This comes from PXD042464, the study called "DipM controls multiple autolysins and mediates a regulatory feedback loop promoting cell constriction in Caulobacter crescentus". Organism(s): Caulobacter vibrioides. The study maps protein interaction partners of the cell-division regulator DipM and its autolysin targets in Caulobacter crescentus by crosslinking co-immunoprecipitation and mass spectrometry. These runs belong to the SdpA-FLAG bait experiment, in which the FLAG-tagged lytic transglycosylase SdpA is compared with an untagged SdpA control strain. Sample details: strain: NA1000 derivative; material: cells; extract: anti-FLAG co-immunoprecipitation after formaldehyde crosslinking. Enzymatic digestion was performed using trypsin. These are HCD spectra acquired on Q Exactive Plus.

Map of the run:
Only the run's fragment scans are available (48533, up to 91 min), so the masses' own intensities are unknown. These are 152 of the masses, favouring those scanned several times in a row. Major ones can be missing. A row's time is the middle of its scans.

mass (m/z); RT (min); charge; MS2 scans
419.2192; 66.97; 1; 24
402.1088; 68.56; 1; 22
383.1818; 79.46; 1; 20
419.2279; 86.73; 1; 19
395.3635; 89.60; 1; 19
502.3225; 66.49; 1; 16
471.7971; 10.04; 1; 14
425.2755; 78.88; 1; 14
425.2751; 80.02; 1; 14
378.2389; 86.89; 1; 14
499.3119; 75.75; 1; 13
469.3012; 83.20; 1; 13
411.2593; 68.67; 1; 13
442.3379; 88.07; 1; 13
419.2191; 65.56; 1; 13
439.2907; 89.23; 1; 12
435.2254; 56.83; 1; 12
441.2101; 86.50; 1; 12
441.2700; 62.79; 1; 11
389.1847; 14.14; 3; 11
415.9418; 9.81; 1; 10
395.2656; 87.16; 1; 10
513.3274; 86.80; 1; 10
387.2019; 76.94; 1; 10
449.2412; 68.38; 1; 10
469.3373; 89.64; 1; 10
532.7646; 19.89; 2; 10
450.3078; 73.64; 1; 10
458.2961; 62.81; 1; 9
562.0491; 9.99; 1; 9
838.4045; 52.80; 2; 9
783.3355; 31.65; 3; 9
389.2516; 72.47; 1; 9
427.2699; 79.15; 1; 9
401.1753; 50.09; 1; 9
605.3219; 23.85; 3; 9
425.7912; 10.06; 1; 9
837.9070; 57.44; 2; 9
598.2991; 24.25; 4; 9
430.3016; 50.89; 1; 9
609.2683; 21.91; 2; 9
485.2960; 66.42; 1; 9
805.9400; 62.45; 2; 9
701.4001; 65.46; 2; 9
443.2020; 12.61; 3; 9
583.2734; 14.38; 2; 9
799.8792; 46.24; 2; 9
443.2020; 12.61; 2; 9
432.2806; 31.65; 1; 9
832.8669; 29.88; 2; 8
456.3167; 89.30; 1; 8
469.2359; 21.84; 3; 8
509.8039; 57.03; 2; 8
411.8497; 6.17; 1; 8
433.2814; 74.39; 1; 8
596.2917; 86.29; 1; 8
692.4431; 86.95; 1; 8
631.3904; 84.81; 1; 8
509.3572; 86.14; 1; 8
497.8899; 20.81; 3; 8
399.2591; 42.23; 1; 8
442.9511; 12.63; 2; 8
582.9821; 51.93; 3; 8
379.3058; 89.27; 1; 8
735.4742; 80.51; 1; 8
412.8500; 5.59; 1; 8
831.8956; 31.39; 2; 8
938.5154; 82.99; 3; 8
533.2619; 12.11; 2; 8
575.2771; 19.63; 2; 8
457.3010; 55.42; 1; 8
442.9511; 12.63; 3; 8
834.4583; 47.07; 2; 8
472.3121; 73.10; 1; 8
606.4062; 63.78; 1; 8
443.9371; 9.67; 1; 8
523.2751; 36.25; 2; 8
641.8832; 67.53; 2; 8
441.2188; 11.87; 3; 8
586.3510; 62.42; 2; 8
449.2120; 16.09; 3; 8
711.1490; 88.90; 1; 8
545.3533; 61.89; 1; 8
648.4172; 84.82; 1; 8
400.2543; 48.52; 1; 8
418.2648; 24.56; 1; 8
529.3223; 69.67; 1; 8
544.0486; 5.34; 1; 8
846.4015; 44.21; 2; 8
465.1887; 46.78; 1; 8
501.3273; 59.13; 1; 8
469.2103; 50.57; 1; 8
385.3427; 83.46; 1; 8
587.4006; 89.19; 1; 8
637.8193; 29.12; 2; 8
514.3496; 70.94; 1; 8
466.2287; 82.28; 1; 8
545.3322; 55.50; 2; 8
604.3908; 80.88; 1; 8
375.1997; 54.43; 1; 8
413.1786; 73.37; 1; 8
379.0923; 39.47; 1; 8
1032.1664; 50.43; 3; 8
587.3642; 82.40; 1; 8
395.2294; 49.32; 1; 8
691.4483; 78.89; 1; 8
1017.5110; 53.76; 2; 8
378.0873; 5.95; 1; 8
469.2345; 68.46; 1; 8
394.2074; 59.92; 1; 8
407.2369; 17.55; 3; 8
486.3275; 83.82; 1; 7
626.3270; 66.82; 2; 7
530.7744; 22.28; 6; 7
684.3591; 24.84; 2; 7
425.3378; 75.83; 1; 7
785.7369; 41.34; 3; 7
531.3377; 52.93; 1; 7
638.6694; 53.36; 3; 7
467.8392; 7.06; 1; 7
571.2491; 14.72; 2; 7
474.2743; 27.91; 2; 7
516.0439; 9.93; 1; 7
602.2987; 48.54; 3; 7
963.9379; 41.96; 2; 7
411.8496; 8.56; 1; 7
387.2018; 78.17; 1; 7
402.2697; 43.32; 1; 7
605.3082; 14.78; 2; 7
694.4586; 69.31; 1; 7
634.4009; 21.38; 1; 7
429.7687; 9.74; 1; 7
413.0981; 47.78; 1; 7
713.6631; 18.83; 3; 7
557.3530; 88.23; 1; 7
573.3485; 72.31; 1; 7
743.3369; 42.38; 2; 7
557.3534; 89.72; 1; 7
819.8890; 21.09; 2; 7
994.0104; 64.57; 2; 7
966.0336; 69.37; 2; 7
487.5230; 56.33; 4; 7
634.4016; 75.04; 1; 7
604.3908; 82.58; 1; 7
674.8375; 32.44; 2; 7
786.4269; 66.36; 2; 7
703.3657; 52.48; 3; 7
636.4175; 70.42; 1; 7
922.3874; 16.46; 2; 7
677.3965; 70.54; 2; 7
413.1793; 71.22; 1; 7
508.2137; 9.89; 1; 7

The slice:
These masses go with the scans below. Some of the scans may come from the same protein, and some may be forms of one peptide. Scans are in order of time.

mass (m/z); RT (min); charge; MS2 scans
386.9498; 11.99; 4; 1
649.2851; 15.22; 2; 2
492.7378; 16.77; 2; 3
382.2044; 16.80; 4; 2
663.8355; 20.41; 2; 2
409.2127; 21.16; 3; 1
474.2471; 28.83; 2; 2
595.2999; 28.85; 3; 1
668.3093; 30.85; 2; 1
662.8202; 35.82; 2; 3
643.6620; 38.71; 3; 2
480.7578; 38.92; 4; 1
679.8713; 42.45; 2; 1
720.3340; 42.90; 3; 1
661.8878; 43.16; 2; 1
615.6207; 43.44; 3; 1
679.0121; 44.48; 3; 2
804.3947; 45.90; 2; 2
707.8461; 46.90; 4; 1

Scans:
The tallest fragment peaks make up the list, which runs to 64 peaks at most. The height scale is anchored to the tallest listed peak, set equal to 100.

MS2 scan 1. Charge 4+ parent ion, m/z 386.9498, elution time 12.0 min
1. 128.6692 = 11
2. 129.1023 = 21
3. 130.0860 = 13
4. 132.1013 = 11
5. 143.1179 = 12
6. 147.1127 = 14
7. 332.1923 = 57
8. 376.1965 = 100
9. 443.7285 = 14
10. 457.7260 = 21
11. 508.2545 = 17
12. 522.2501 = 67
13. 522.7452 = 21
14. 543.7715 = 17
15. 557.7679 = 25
Peak assignments: y1 147.1127, y3 332.1923, b6 2+ 376.1965, b7 2+ 457.7260, b8 2+ 522.2501, b9 2+ 557.7679, y1-H2O 129.1023, y1-NH3 130.0860
Leading candidate: ERPRPDYEAVGQK
Reliability: very high

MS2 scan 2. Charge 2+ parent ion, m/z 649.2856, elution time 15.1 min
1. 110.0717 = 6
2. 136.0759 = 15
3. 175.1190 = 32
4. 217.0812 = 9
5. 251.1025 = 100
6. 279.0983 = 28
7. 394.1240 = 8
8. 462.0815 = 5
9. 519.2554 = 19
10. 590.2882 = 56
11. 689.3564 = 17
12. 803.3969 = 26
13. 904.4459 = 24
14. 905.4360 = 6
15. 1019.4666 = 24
Peak assignments: y1 175.1190, y4 519.2554, y5 590.2882, y6 689.3564, y7 803.3969, y8 904.4459, y9 1019.4666, b2 279.0983, b3 394.1240, a2 251.1025, internal DT 217.0812, Imm-Y 136.0759
Leading candidate: DYDTNVATQDR
Reliability: very high

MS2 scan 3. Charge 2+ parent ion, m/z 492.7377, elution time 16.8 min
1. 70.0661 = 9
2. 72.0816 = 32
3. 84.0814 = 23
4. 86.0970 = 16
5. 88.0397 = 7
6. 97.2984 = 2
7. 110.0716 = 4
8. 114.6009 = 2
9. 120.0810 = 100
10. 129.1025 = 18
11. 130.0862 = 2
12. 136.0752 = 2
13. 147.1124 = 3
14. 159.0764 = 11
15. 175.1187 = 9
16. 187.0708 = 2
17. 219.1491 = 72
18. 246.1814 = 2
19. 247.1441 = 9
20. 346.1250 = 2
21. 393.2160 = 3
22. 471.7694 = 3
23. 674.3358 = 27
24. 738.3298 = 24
Peak assignments: y1 147.1124, y2 246.1814, y3 393.2160, y6 738.3298, b2 247.1441, y1-H2O 129.1025, y1-NH3 130.0862, y6-CH4SO 674.3358, a2 219.1491, internal SEE 346.1250, Imm-V 72.0816, Imm-K-NH3 84.0814, Imm-F 120.0810
Leading candidate: FVSEEM(ox)VK
Reliability: very high

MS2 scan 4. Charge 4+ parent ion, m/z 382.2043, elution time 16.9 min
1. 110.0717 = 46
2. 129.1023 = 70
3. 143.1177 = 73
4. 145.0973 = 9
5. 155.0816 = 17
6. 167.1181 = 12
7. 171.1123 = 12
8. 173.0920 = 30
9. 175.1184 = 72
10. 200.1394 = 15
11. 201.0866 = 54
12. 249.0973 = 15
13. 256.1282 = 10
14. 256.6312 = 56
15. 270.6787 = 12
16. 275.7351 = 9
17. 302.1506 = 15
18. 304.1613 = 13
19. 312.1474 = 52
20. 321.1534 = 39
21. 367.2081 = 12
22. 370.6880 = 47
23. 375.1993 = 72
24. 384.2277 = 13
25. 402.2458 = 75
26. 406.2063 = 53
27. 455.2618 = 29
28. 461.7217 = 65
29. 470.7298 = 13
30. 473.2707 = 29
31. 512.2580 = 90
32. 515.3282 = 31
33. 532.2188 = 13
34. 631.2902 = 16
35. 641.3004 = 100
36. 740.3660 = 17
Peak assignments: y1 175.1184, y2 304.1613, y3 375.1993, y4 512.2580, y4 2+ 256.6312, y5 641.3004, y5 2+ 321.1534, y6 740.3660, y6 2+ 370.6880, y7 2+ 406.2063, y8 2+ 470.7298, b2 200.1394, b5 473.2707, y5-H2O 2+ 312.1474, y8-H2O 2+ 461.7217, b5-H2O 455.2618, internal AV-CO 143.1177, internal TA-CO 145.0973, internal TA-H2O 155.0816, internal AV 171.1123, internal TA 173.0920, internal EA 201.0866, Imm-H 110.0717
Leading candidate: AKTATLEAVEHAER
Reliability: very high

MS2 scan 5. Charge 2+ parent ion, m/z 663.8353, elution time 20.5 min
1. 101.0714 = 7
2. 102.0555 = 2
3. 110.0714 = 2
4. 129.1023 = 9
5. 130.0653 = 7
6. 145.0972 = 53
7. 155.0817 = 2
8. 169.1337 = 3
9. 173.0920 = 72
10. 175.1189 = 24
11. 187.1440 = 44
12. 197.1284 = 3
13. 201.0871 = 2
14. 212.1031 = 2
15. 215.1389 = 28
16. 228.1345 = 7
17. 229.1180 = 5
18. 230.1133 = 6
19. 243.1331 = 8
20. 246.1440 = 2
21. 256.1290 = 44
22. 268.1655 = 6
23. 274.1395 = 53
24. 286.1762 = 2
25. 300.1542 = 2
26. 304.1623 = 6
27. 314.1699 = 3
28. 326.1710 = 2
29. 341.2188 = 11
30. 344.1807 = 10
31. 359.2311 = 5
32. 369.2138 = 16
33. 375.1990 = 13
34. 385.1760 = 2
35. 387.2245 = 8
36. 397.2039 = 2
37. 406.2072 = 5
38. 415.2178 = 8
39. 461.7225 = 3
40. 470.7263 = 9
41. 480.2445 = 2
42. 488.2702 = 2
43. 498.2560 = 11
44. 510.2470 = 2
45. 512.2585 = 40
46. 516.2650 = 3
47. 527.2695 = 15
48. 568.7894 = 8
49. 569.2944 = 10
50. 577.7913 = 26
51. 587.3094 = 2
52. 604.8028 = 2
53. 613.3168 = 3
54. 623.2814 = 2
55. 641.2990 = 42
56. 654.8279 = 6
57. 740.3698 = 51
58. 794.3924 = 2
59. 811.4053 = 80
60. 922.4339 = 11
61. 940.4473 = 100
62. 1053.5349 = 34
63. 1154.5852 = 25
Compared with scan 4, this peptide measures about 199.13 Da lighter. Shared peaks include scan 4's y1, y2, y3, y4, y5, y6, y7 2+ and y8 2+. Moved by the same mass: that scan's b5 to 274.1395 (b3 here).
Peak assignments: y1 175.1189, y2 304.1623, y3 375.1990, y4 512.2585, y5 641.2990, y6 740.3698, y7 811.4053, y7 2+ 406.2072, y8 940.4473, y8 2+ 470.7263, y9 1053.5349, y9 2+ 527.2695, y10 1154.5852, y10 2+ 577.7913, y11 2+ 613.3168, b2 173.0920, b3 274.1395, b4 387.2245, b5 516.2650, b6 587.3094, y7-H2O 2+ 397.2039, y8-H2O 922.4339, y8-H2O 2+ 461.7225, y10-H2O 2+ 568.7894, y11-NH3 2+ 604.8028, b2-H2O 155.0817, b3-H2O 256.1290, b4-H2O 369.2138, b5-H2O 498.2560, b6-H2O 569.2944, a2 145.0972, a3 246.1440, a4 359.2311, a5 488.2702, prec-H2O 2+ 654.8279, internal TL-CO 187.1440, internal TL-H2O 197.1284, internal EA 201.0871, internal TL 215.1389, internal VE 229.1180, internal LE 243.1331, internal ATL-H2O 268.1655, internal ATL 286.1762, internal EAV 300.1542, internal LEA 314.1699, internal TLE-H2O 326.1710, internal TLE 344.1807, internal ATLE 415.2178, Imm-E 102.0555, Imm-H 110.0714
Leading candidate: TATLEAVEHAER
Reliability: very high

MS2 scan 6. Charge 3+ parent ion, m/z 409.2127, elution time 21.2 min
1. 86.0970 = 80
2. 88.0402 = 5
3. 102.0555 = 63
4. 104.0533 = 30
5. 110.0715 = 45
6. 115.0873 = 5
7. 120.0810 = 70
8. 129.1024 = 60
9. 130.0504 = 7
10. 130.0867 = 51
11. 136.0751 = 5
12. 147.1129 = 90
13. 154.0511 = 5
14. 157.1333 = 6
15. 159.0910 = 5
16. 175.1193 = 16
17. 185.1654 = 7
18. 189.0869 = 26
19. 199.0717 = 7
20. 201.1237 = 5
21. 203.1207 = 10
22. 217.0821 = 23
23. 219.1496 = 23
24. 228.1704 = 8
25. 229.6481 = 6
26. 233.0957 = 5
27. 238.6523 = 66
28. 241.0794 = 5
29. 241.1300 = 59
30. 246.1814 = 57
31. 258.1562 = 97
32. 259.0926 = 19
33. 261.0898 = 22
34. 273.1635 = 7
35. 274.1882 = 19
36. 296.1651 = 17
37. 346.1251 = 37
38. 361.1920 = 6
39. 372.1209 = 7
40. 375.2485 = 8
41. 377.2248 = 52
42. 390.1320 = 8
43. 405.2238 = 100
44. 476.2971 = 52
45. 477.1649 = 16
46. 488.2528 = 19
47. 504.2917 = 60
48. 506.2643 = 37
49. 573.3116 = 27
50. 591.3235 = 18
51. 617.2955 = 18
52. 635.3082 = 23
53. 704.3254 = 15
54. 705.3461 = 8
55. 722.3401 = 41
Peak assignments: y1 147.1129, y2 246.1814, y3 377.2248, y4 506.2643, y5 635.3082, y6 722.3401, b2 258.1562, b3 405.2238, b4 504.2917, b5 591.3235, b5 2+ 296.1651, y1-H2O 129.1024, y1-NH3 130.0867, y2-H2O 228.1704, y4-H2O 488.2528, y5-H2O 617.2955, y6-H2O 704.3254, b2-NH3 241.1300, b5-H2O 573.3116, a4 476.2971, internal SE-CO 189.0869, internal SE-H2O 199.0717, internal SE 217.0821, internal EM-CO 233.0957, internal EE 259.0926, internal EM 261.0898, internal SEE 346.1251, internal EEM-H2O 372.1209, internal EEM 390.1320, internal SEEM 477.1649, Imm-E 102.0555, Imm-M 104.0533, Imm-F 120.0810
Leading candidate: TRFVSEEMVK
Reliability: very high

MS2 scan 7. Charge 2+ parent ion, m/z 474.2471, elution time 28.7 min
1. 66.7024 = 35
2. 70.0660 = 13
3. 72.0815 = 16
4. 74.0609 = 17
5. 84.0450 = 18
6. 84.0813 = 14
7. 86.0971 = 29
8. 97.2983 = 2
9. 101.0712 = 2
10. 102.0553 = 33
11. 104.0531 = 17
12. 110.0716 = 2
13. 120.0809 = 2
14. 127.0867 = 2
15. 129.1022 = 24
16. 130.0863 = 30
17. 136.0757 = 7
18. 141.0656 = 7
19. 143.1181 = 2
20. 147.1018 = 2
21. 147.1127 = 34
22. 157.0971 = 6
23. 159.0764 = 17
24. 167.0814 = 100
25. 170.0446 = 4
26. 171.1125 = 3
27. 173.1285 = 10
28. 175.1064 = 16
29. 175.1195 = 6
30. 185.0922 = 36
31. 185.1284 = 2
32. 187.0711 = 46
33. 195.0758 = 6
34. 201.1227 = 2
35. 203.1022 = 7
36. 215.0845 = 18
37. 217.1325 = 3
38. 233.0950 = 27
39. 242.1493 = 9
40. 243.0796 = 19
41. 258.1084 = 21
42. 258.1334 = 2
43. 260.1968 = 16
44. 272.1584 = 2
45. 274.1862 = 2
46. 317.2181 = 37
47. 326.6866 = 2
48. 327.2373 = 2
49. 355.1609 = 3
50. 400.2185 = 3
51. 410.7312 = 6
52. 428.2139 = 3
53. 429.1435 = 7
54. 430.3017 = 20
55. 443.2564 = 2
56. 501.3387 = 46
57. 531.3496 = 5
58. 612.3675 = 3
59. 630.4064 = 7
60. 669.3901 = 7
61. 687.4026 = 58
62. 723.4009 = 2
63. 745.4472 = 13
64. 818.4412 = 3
Peak assignments: y1 147.1127, y2 260.1968, y3 317.2181, y4 430.3017, y5 501.3387, y7 687.4026, y8 818.4412, y1-H2O 129.1022, y1-NH3 130.0863, y6-H2O 612.3675, y7-H2O 669.3901, b2-H2O 243.0796, b4-H2O 429.1435, a1 102.0553, a2 233.0950, internal LG-CO 143.1181, internal GE-CO 159.0764, internal LG 171.1125, internal AL 185.1284, internal GE 187.0711, internal ALG 242.1493, internal GEA 258.1084, Imm-E-H2O 84.0450, Imm-K-NH3 84.0813, Imm-L/I 86.0971, Imm-M 104.0531
Leading candidate: EMGEALGLK
Reliability: very high

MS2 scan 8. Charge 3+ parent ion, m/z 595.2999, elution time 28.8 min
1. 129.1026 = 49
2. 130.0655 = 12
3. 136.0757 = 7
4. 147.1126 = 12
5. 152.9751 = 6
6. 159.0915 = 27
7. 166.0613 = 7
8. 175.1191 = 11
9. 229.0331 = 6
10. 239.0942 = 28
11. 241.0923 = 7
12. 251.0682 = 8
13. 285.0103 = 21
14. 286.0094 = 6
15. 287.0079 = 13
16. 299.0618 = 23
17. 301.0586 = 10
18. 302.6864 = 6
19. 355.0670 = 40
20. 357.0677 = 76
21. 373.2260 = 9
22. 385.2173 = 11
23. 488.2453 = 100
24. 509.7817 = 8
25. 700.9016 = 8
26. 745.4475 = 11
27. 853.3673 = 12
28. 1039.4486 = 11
Peak assignments: y1 175.1191, y4 488.2453, y7 853.3673, y8 1039.4486, b6 745.4475, b6 2+ 373.2260, b8 2+ 509.7817, Imm-Y 136.0757, Imm-W 159.0915
Leading candidate: LHRLPQWSYDPSER
Reliability: high

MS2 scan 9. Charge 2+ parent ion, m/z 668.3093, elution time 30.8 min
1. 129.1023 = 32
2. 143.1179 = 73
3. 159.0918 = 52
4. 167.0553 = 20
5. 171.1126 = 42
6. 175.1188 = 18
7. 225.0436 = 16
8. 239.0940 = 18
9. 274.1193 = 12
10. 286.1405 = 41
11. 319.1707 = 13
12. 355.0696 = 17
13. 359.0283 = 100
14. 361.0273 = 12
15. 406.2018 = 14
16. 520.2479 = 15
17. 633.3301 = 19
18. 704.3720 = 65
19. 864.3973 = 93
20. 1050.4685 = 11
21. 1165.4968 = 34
Peak assignments: y1 175.1188, y3 319.1707, y4 406.2018, y5 520.2479, y6 633.3301, y7 704.3720, y8 864.3973, y9 1050.4685, y10 1165.4968, b2 171.1126, b3 286.1405, a2 143.1179, Imm-W 159.0918
Leading candidate: AVDWC(cam)AINSGSR
Reliability: very high

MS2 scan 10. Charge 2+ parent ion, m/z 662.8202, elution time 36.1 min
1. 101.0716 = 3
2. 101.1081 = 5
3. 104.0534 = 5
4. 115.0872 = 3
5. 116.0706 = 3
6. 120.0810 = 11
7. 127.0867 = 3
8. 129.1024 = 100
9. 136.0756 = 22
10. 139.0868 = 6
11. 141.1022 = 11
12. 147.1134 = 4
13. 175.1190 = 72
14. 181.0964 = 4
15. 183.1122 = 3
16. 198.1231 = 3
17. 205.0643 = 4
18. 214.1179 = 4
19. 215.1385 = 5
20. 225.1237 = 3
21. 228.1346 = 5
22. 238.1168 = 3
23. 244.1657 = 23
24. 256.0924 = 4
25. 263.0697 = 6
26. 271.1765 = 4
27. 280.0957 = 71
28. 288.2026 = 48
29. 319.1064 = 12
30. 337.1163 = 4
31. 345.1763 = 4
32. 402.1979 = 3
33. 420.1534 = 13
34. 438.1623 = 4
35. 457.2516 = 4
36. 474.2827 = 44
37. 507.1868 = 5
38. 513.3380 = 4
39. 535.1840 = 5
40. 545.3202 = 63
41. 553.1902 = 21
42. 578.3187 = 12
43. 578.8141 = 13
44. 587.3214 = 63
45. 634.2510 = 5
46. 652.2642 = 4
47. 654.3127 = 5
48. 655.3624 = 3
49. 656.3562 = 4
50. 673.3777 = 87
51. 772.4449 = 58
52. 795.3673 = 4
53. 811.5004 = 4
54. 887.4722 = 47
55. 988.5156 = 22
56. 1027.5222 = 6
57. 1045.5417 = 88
Peak assignments: no ion series assigned
Leading candidate: no confident match

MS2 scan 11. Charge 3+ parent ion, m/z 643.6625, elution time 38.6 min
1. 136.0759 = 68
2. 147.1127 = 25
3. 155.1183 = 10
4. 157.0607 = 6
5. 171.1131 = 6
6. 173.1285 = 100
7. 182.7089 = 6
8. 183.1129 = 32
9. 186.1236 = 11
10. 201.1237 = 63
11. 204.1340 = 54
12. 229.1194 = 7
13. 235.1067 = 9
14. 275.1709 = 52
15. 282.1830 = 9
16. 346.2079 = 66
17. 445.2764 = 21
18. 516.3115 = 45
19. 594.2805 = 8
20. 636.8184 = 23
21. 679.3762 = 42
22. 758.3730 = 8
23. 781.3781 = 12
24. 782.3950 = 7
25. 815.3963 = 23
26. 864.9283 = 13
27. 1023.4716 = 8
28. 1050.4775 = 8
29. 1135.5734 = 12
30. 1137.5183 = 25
Peak assignments: y1 147.1127, y2 204.1340, y3 275.1709, y4 346.2079, y5 445.2764, y6 516.3115, y7 679.3762, y11 1135.5734, y12 2+ 636.8184, y15 2+ 815.3963, y16 2+ 864.9283, b2 201.1237, b9 1023.4716, b10 1137.5183, y2-H2O 186.1236, b2-H2O 183.1129, b3-H2O 282.1830, a2 173.1285, internal AV 171.1131, internal DL 229.1194, internal YA 235.1067, Imm-Y 136.0759
Leading candidate: VTVDLEHNDNIYAVAAGK
Reliability: very high

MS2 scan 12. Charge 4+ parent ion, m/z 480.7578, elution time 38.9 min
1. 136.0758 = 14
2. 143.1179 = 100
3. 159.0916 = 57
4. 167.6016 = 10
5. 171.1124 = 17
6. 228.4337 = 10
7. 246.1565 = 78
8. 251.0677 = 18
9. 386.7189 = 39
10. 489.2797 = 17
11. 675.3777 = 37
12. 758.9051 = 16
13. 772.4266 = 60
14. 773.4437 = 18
Peak assignments: y2 246.1565, y4 489.2797, y6 675.3777, y7 772.4266, y7 2+ 386.7189, b2 171.1124, a2 143.1179, Imm-W 159.0916
Leading candidate: AVENALHGLGWPSVKDAR
Reliability: high

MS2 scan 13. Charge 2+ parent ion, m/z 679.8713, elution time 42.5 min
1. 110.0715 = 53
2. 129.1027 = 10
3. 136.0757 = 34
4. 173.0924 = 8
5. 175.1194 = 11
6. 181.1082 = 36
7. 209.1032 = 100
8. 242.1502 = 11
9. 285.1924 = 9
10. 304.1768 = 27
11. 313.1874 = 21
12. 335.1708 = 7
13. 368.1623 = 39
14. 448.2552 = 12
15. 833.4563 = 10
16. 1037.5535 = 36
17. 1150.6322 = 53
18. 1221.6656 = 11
Peak assignments: y1 175.1194, y8 833.4563, y10 1037.5535, y11 1150.6322, y12 1221.6656, b2 209.1032, b3-H2O 304.1768, a2 181.1082, internal ALG 242.1502, Imm-H 110.0715
Leading candidate: HALGFFAGGNVIR
Reliability: high

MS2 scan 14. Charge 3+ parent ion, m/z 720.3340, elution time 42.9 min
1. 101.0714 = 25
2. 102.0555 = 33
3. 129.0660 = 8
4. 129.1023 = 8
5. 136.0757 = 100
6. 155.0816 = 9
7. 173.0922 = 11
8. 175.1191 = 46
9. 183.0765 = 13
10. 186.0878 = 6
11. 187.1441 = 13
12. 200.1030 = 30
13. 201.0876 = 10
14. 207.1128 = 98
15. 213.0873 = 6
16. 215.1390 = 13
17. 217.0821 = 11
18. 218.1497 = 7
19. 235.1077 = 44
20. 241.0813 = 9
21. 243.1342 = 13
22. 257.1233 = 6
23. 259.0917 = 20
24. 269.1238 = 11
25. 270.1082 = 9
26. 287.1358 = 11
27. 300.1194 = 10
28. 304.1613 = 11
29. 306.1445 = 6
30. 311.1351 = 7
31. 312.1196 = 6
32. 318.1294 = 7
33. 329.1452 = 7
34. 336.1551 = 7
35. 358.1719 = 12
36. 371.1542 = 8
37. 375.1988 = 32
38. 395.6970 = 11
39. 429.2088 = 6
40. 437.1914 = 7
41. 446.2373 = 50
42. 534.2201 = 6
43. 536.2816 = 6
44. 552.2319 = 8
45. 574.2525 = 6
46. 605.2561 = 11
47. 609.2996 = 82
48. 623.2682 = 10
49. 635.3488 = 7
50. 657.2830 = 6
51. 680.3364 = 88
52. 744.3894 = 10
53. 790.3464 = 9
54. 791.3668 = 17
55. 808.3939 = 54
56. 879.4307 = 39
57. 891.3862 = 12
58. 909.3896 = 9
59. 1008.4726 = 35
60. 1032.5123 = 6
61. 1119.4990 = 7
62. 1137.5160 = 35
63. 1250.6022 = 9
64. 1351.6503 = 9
Peak assignments: y1 175.1191, y2 304.1613, y3 375.1988, y4 446.2373, y5 609.2996, y6 680.3364, y7 808.3939, y8 879.4307, y9 1008.4726, y10 1137.5160, y11 1250.6022, y12 1351.6503, b2 235.1077, b3 336.1551, b5 552.2319, b6 623.2682, b9 909.3896, y2-NH3 287.1358, y3-NH3 358.1719, y4-NH3 429.2088, y7-NH3 791.3668, y7-H2O 2+ 395.6970, y10-H2O 1119.4990, b5-H2O 534.2201, b6-H2O 605.2561, b9-H2O 891.3862, a2 207.1128, internal AG 129.0660, internal TA-H2O 155.0816, internal TA 173.0922, internal EA-H2O 183.0765, internal GQ 186.0878, internal TL-CO 187.1441, internal AQ 200.1030, internal EA 201.0876, internal TL 215.1390, internal TD 217.0821, internal EE-H2O 241.0813, internal LE 243.1342, internal AGQ 257.1233, internal EE 259.0917, internal TDT-H2O 300.1194, internal AYA 306.1445, internal EAQ-H2O 311.1351, internal TDT 318.1294, internal EAQ 329.1452, Imm-Q 101.0714, Imm-E 102.0555, Imm-Y 136.0757
Leading candidate: AYTDTAGQTLEEAQAYAAER
Reliability: very high

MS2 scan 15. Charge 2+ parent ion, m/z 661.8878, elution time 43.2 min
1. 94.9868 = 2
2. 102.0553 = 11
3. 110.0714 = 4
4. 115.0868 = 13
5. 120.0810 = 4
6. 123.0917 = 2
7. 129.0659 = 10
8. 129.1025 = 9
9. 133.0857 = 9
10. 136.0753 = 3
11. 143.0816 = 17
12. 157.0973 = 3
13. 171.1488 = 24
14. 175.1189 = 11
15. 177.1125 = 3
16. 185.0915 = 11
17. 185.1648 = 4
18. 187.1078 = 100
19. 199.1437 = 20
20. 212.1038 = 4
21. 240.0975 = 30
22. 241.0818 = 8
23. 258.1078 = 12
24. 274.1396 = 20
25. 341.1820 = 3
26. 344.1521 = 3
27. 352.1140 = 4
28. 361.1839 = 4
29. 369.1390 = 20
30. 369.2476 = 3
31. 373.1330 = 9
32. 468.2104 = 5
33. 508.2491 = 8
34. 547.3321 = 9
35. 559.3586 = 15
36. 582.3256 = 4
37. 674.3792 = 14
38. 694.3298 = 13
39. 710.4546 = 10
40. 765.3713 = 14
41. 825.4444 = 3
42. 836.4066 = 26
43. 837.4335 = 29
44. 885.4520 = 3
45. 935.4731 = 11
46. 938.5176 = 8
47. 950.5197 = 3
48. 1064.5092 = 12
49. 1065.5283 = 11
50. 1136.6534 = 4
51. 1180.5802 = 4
Peak assignments: y2 187.1078, y3 274.1396, b2 199.1437, b4 369.2476, b7 710.4546, b11 1136.6534, a2 171.1488, Imm-E 102.0553
Leading candidate: VVLGVKNPLESPA
Reliability: high
Probably mixed in: AADDLYDGITLR, 2+, precursor 661.83. Ions: b2 143.0816, y1 175.1189, b3 258.1078, b4 373.1330, y5 559.3586, y6 674.3792, y10 1180.5802

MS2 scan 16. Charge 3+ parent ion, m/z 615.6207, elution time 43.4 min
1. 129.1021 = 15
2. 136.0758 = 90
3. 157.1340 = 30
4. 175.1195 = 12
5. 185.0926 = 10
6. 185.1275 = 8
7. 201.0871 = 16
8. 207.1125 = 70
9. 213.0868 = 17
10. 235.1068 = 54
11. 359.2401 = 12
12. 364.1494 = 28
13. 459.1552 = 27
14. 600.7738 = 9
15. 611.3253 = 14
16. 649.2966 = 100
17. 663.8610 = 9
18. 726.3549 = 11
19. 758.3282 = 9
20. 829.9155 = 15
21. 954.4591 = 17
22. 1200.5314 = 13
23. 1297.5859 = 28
Peak assignments: y1 175.1195, y3 359.2401, y5 611.3253, y6 726.3549, y8 954.4591, y10 1200.5314, y10 2+ 600.7738, y11 1297.5859, y11 2+ 649.2966, b2 235.1068, b3 364.1494, a2 207.1125, internal AL-CO 157.1340, internal PD-CO 185.0926, internal AL 185.1275, internal EA 201.0871, internal PD 213.0868, internal PDMD 459.1552, Imm-Y 136.0758
Leading candidate: AYEALPDMDIDHDALR
Reliability: very high

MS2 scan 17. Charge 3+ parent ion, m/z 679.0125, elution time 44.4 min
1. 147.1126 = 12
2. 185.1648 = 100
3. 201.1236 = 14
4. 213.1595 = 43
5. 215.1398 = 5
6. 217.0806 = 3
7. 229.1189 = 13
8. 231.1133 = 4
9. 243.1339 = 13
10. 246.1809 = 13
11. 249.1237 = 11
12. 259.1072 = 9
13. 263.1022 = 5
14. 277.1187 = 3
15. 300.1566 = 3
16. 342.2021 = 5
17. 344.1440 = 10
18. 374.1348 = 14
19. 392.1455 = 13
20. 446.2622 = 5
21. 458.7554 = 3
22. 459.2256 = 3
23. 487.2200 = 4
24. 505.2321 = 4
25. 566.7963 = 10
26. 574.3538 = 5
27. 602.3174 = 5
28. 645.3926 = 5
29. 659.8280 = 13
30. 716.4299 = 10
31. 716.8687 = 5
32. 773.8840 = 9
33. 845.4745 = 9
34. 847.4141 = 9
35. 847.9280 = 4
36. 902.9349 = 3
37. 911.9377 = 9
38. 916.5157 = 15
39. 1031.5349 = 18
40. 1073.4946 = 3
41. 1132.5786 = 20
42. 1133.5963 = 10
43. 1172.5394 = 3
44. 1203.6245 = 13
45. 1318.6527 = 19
Peak assignments: y1 147.1126, y2 246.1809, y4 446.2622, y5 574.3538, y6 645.3926, y7 716.4299, y8 845.4745, y9 916.5157, y9 2+ 458.7554, y10 1031.5349, y11 1132.5786, y11 2+ 566.7963, y12 1203.6245, y12 2+ 602.3174, y13 1318.6527, y13 2+ 659.8280, y15 2+ 773.8840, y16 2+ 847.4141, y17 2+ 911.9377, b2 213.1595, b3 342.2021, y17-H2O 2+ 902.9349, b11-H2O 1172.5394, a2 185.1648, internal DL-CO 201.1236, internal IE-CO 215.1398, internal TD 217.0806, internal DL 229.1189, internal IE 243.1339, internal EF-CO 249.1237, internal EF-H2O 259.1072, internal FD 263.1022, internal EF 277.1187, internal LDA 300.1566, internal DLD 344.1440, internal EFD-H2O 374.1348, internal EFD 392.1455, internal IEFD 505.2321
Leading candidate: VIEFDLDATDAEAAKAEVK
Reliability: very high

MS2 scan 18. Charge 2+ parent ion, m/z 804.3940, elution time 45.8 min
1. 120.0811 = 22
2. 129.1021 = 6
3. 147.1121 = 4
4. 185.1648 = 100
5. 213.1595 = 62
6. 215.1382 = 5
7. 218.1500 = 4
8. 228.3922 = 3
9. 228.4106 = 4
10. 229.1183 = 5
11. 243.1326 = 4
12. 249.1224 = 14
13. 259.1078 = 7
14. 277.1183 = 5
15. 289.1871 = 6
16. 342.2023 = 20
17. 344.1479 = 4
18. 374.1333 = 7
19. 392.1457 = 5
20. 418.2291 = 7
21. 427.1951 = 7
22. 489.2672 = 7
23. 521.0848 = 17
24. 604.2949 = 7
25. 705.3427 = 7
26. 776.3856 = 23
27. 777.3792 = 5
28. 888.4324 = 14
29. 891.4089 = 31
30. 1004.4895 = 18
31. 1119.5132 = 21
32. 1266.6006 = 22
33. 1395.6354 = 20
Against scan 17, the neutral mass is about 427.24 Da lighter. The peaks in common include scan 17's b2, b3 and y1. Moved by the same mass: that scan's y6 to 218.1500 (y2 here), y7 to 289.1871 (y3 here), y8 to 418.2291 (y4 here), y11 to 705.3427 (y7 here), y12 to 776.3856 (y8 here).
Peak assignments: y1 147.1121, y2 218.1500, y3 289.1871, y4 418.2291, y7 705.3427, y8 776.3856, y9 891.4089, y12 1266.6006, y13 1395.6354, b2 213.1595, b3 342.2023, b4 489.2672, b5 604.2949, b9 1004.4895, b10 1119.5132, y1-H2O 129.1021, a2 185.1648, internal IE-CO 215.1382, internal DL 229.1183, internal IE 243.1326, internal EF-CO 249.1224, internal EF-H2O 259.1078, internal EF 277.1183, internal DLD 344.1479, internal EFD-H2O 374.1333, internal EFD 392.1457, Imm-F 120.0811
Leading candidate: VIEFDLDATDAEAAK
Reliability: very high

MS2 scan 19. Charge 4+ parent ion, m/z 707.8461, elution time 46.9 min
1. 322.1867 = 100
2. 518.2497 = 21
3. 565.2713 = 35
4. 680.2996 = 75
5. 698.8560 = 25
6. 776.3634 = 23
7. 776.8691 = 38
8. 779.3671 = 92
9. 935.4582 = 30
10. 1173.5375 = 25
Peak assignments: y2 322.1867, y4 565.2713, y5 680.2996, y6 779.3671, y8 935.4582, b13 2+ 776.3634, b13 2+ M+1 776.8691
Leading candidate: VDNRDFNYKDVANIAGTGVVDQDFR
Reliability: high

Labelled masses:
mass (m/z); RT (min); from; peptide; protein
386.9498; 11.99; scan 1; ERPRPDYEAVGQK; Beta-barrel porin type 2 (A0A0H3C3X1)
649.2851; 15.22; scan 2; DYDTNVATQDR; Beta-barrel porin type 2 (A0A0H3C3X1)
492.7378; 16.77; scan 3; FVSEEM(ox)VK; Electron transfer flavoprotein subunit alpha (A0A0H3C7R1)
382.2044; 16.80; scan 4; AKTATLEAVEHAER; DUF883 domain-containing protein (A0A0H3CC69)
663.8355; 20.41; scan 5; TATLEAVEHAER; DUF883 domain-containing protein (A0A0H3CC69)
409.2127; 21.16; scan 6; TRFVSEEMVK; Electron transfer flavoprotein subunit alpha (A0A0H3C7R1)
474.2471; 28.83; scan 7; EMGEALGLK; 3-ketoacyl-CoA thiolase (A0A0H3C565)
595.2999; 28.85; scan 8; LHRLPQWSYDPSER; Uncharacterized protein (Q9A9T3)
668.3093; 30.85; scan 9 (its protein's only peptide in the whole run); AVDWC(cam)AINSGSR; Carboxypeptidase G2 (A0A0H3C8N3) (rests on one peptide)
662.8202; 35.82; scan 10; not assigned; -
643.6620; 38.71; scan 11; VTVDLEHNDNIYAVAAGK; Beta-barrel porin type 2 (A0A0H3C3X1)
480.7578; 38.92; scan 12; AVENALHGLGWPSVKDAR; purS
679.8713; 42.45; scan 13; HALGFFAGGNVIR; Beta-barrel porin type 2 (A0A0H3C3X1)
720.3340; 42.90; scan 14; AYTDTAGQTLEEAQAYAAER; DUF883 domain-containing protein (A0A0H3CC69)
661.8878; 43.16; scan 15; VVLGVKNPLESPA; prmC
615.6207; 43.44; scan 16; AYEALPDMDIDHDALR; dprA
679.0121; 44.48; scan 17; VIEFDLDATDAEAAKAEVK; purS
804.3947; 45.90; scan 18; VIEFDLDATDAEAAK; purS
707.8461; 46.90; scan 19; VDNRDFNYKDVANIAGTGVVDQDFR; Beta-barrel porin type 2 (A0A0H3C3X1)

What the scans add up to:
- Scans 1, 2, 11, 13 and 19: 5 peptides of Beta-barrel porin type 2 (CCNA_00162, A0A0H3C3X1). These scans cover residues 40-52, 62-79, 100-112, 190-214 and 245-255 of its 422 residues.
- Scans 3 and 6: 2 peptides of Electron transfer flavoprotein subunit alpha (CCNA_00763, A0A0H3C7R1). These scans cover residues 174-183 of its 313 residues.
- Scans 4, 5 and 14: 3 peptides of DUF883 domain-containing protein (CCNA_03674, A0A0H3CC69). These scans cover residues 14-27 and 64-83 of its 114 residues.
- Scans 12, 17 and 18: 3 peptides of Phosphoribosylformylglycinamidine synthase subunit PurS (purS, A0A0H3CCH0). These scans cover residues 20-37 and 41-59 of its 79 residues.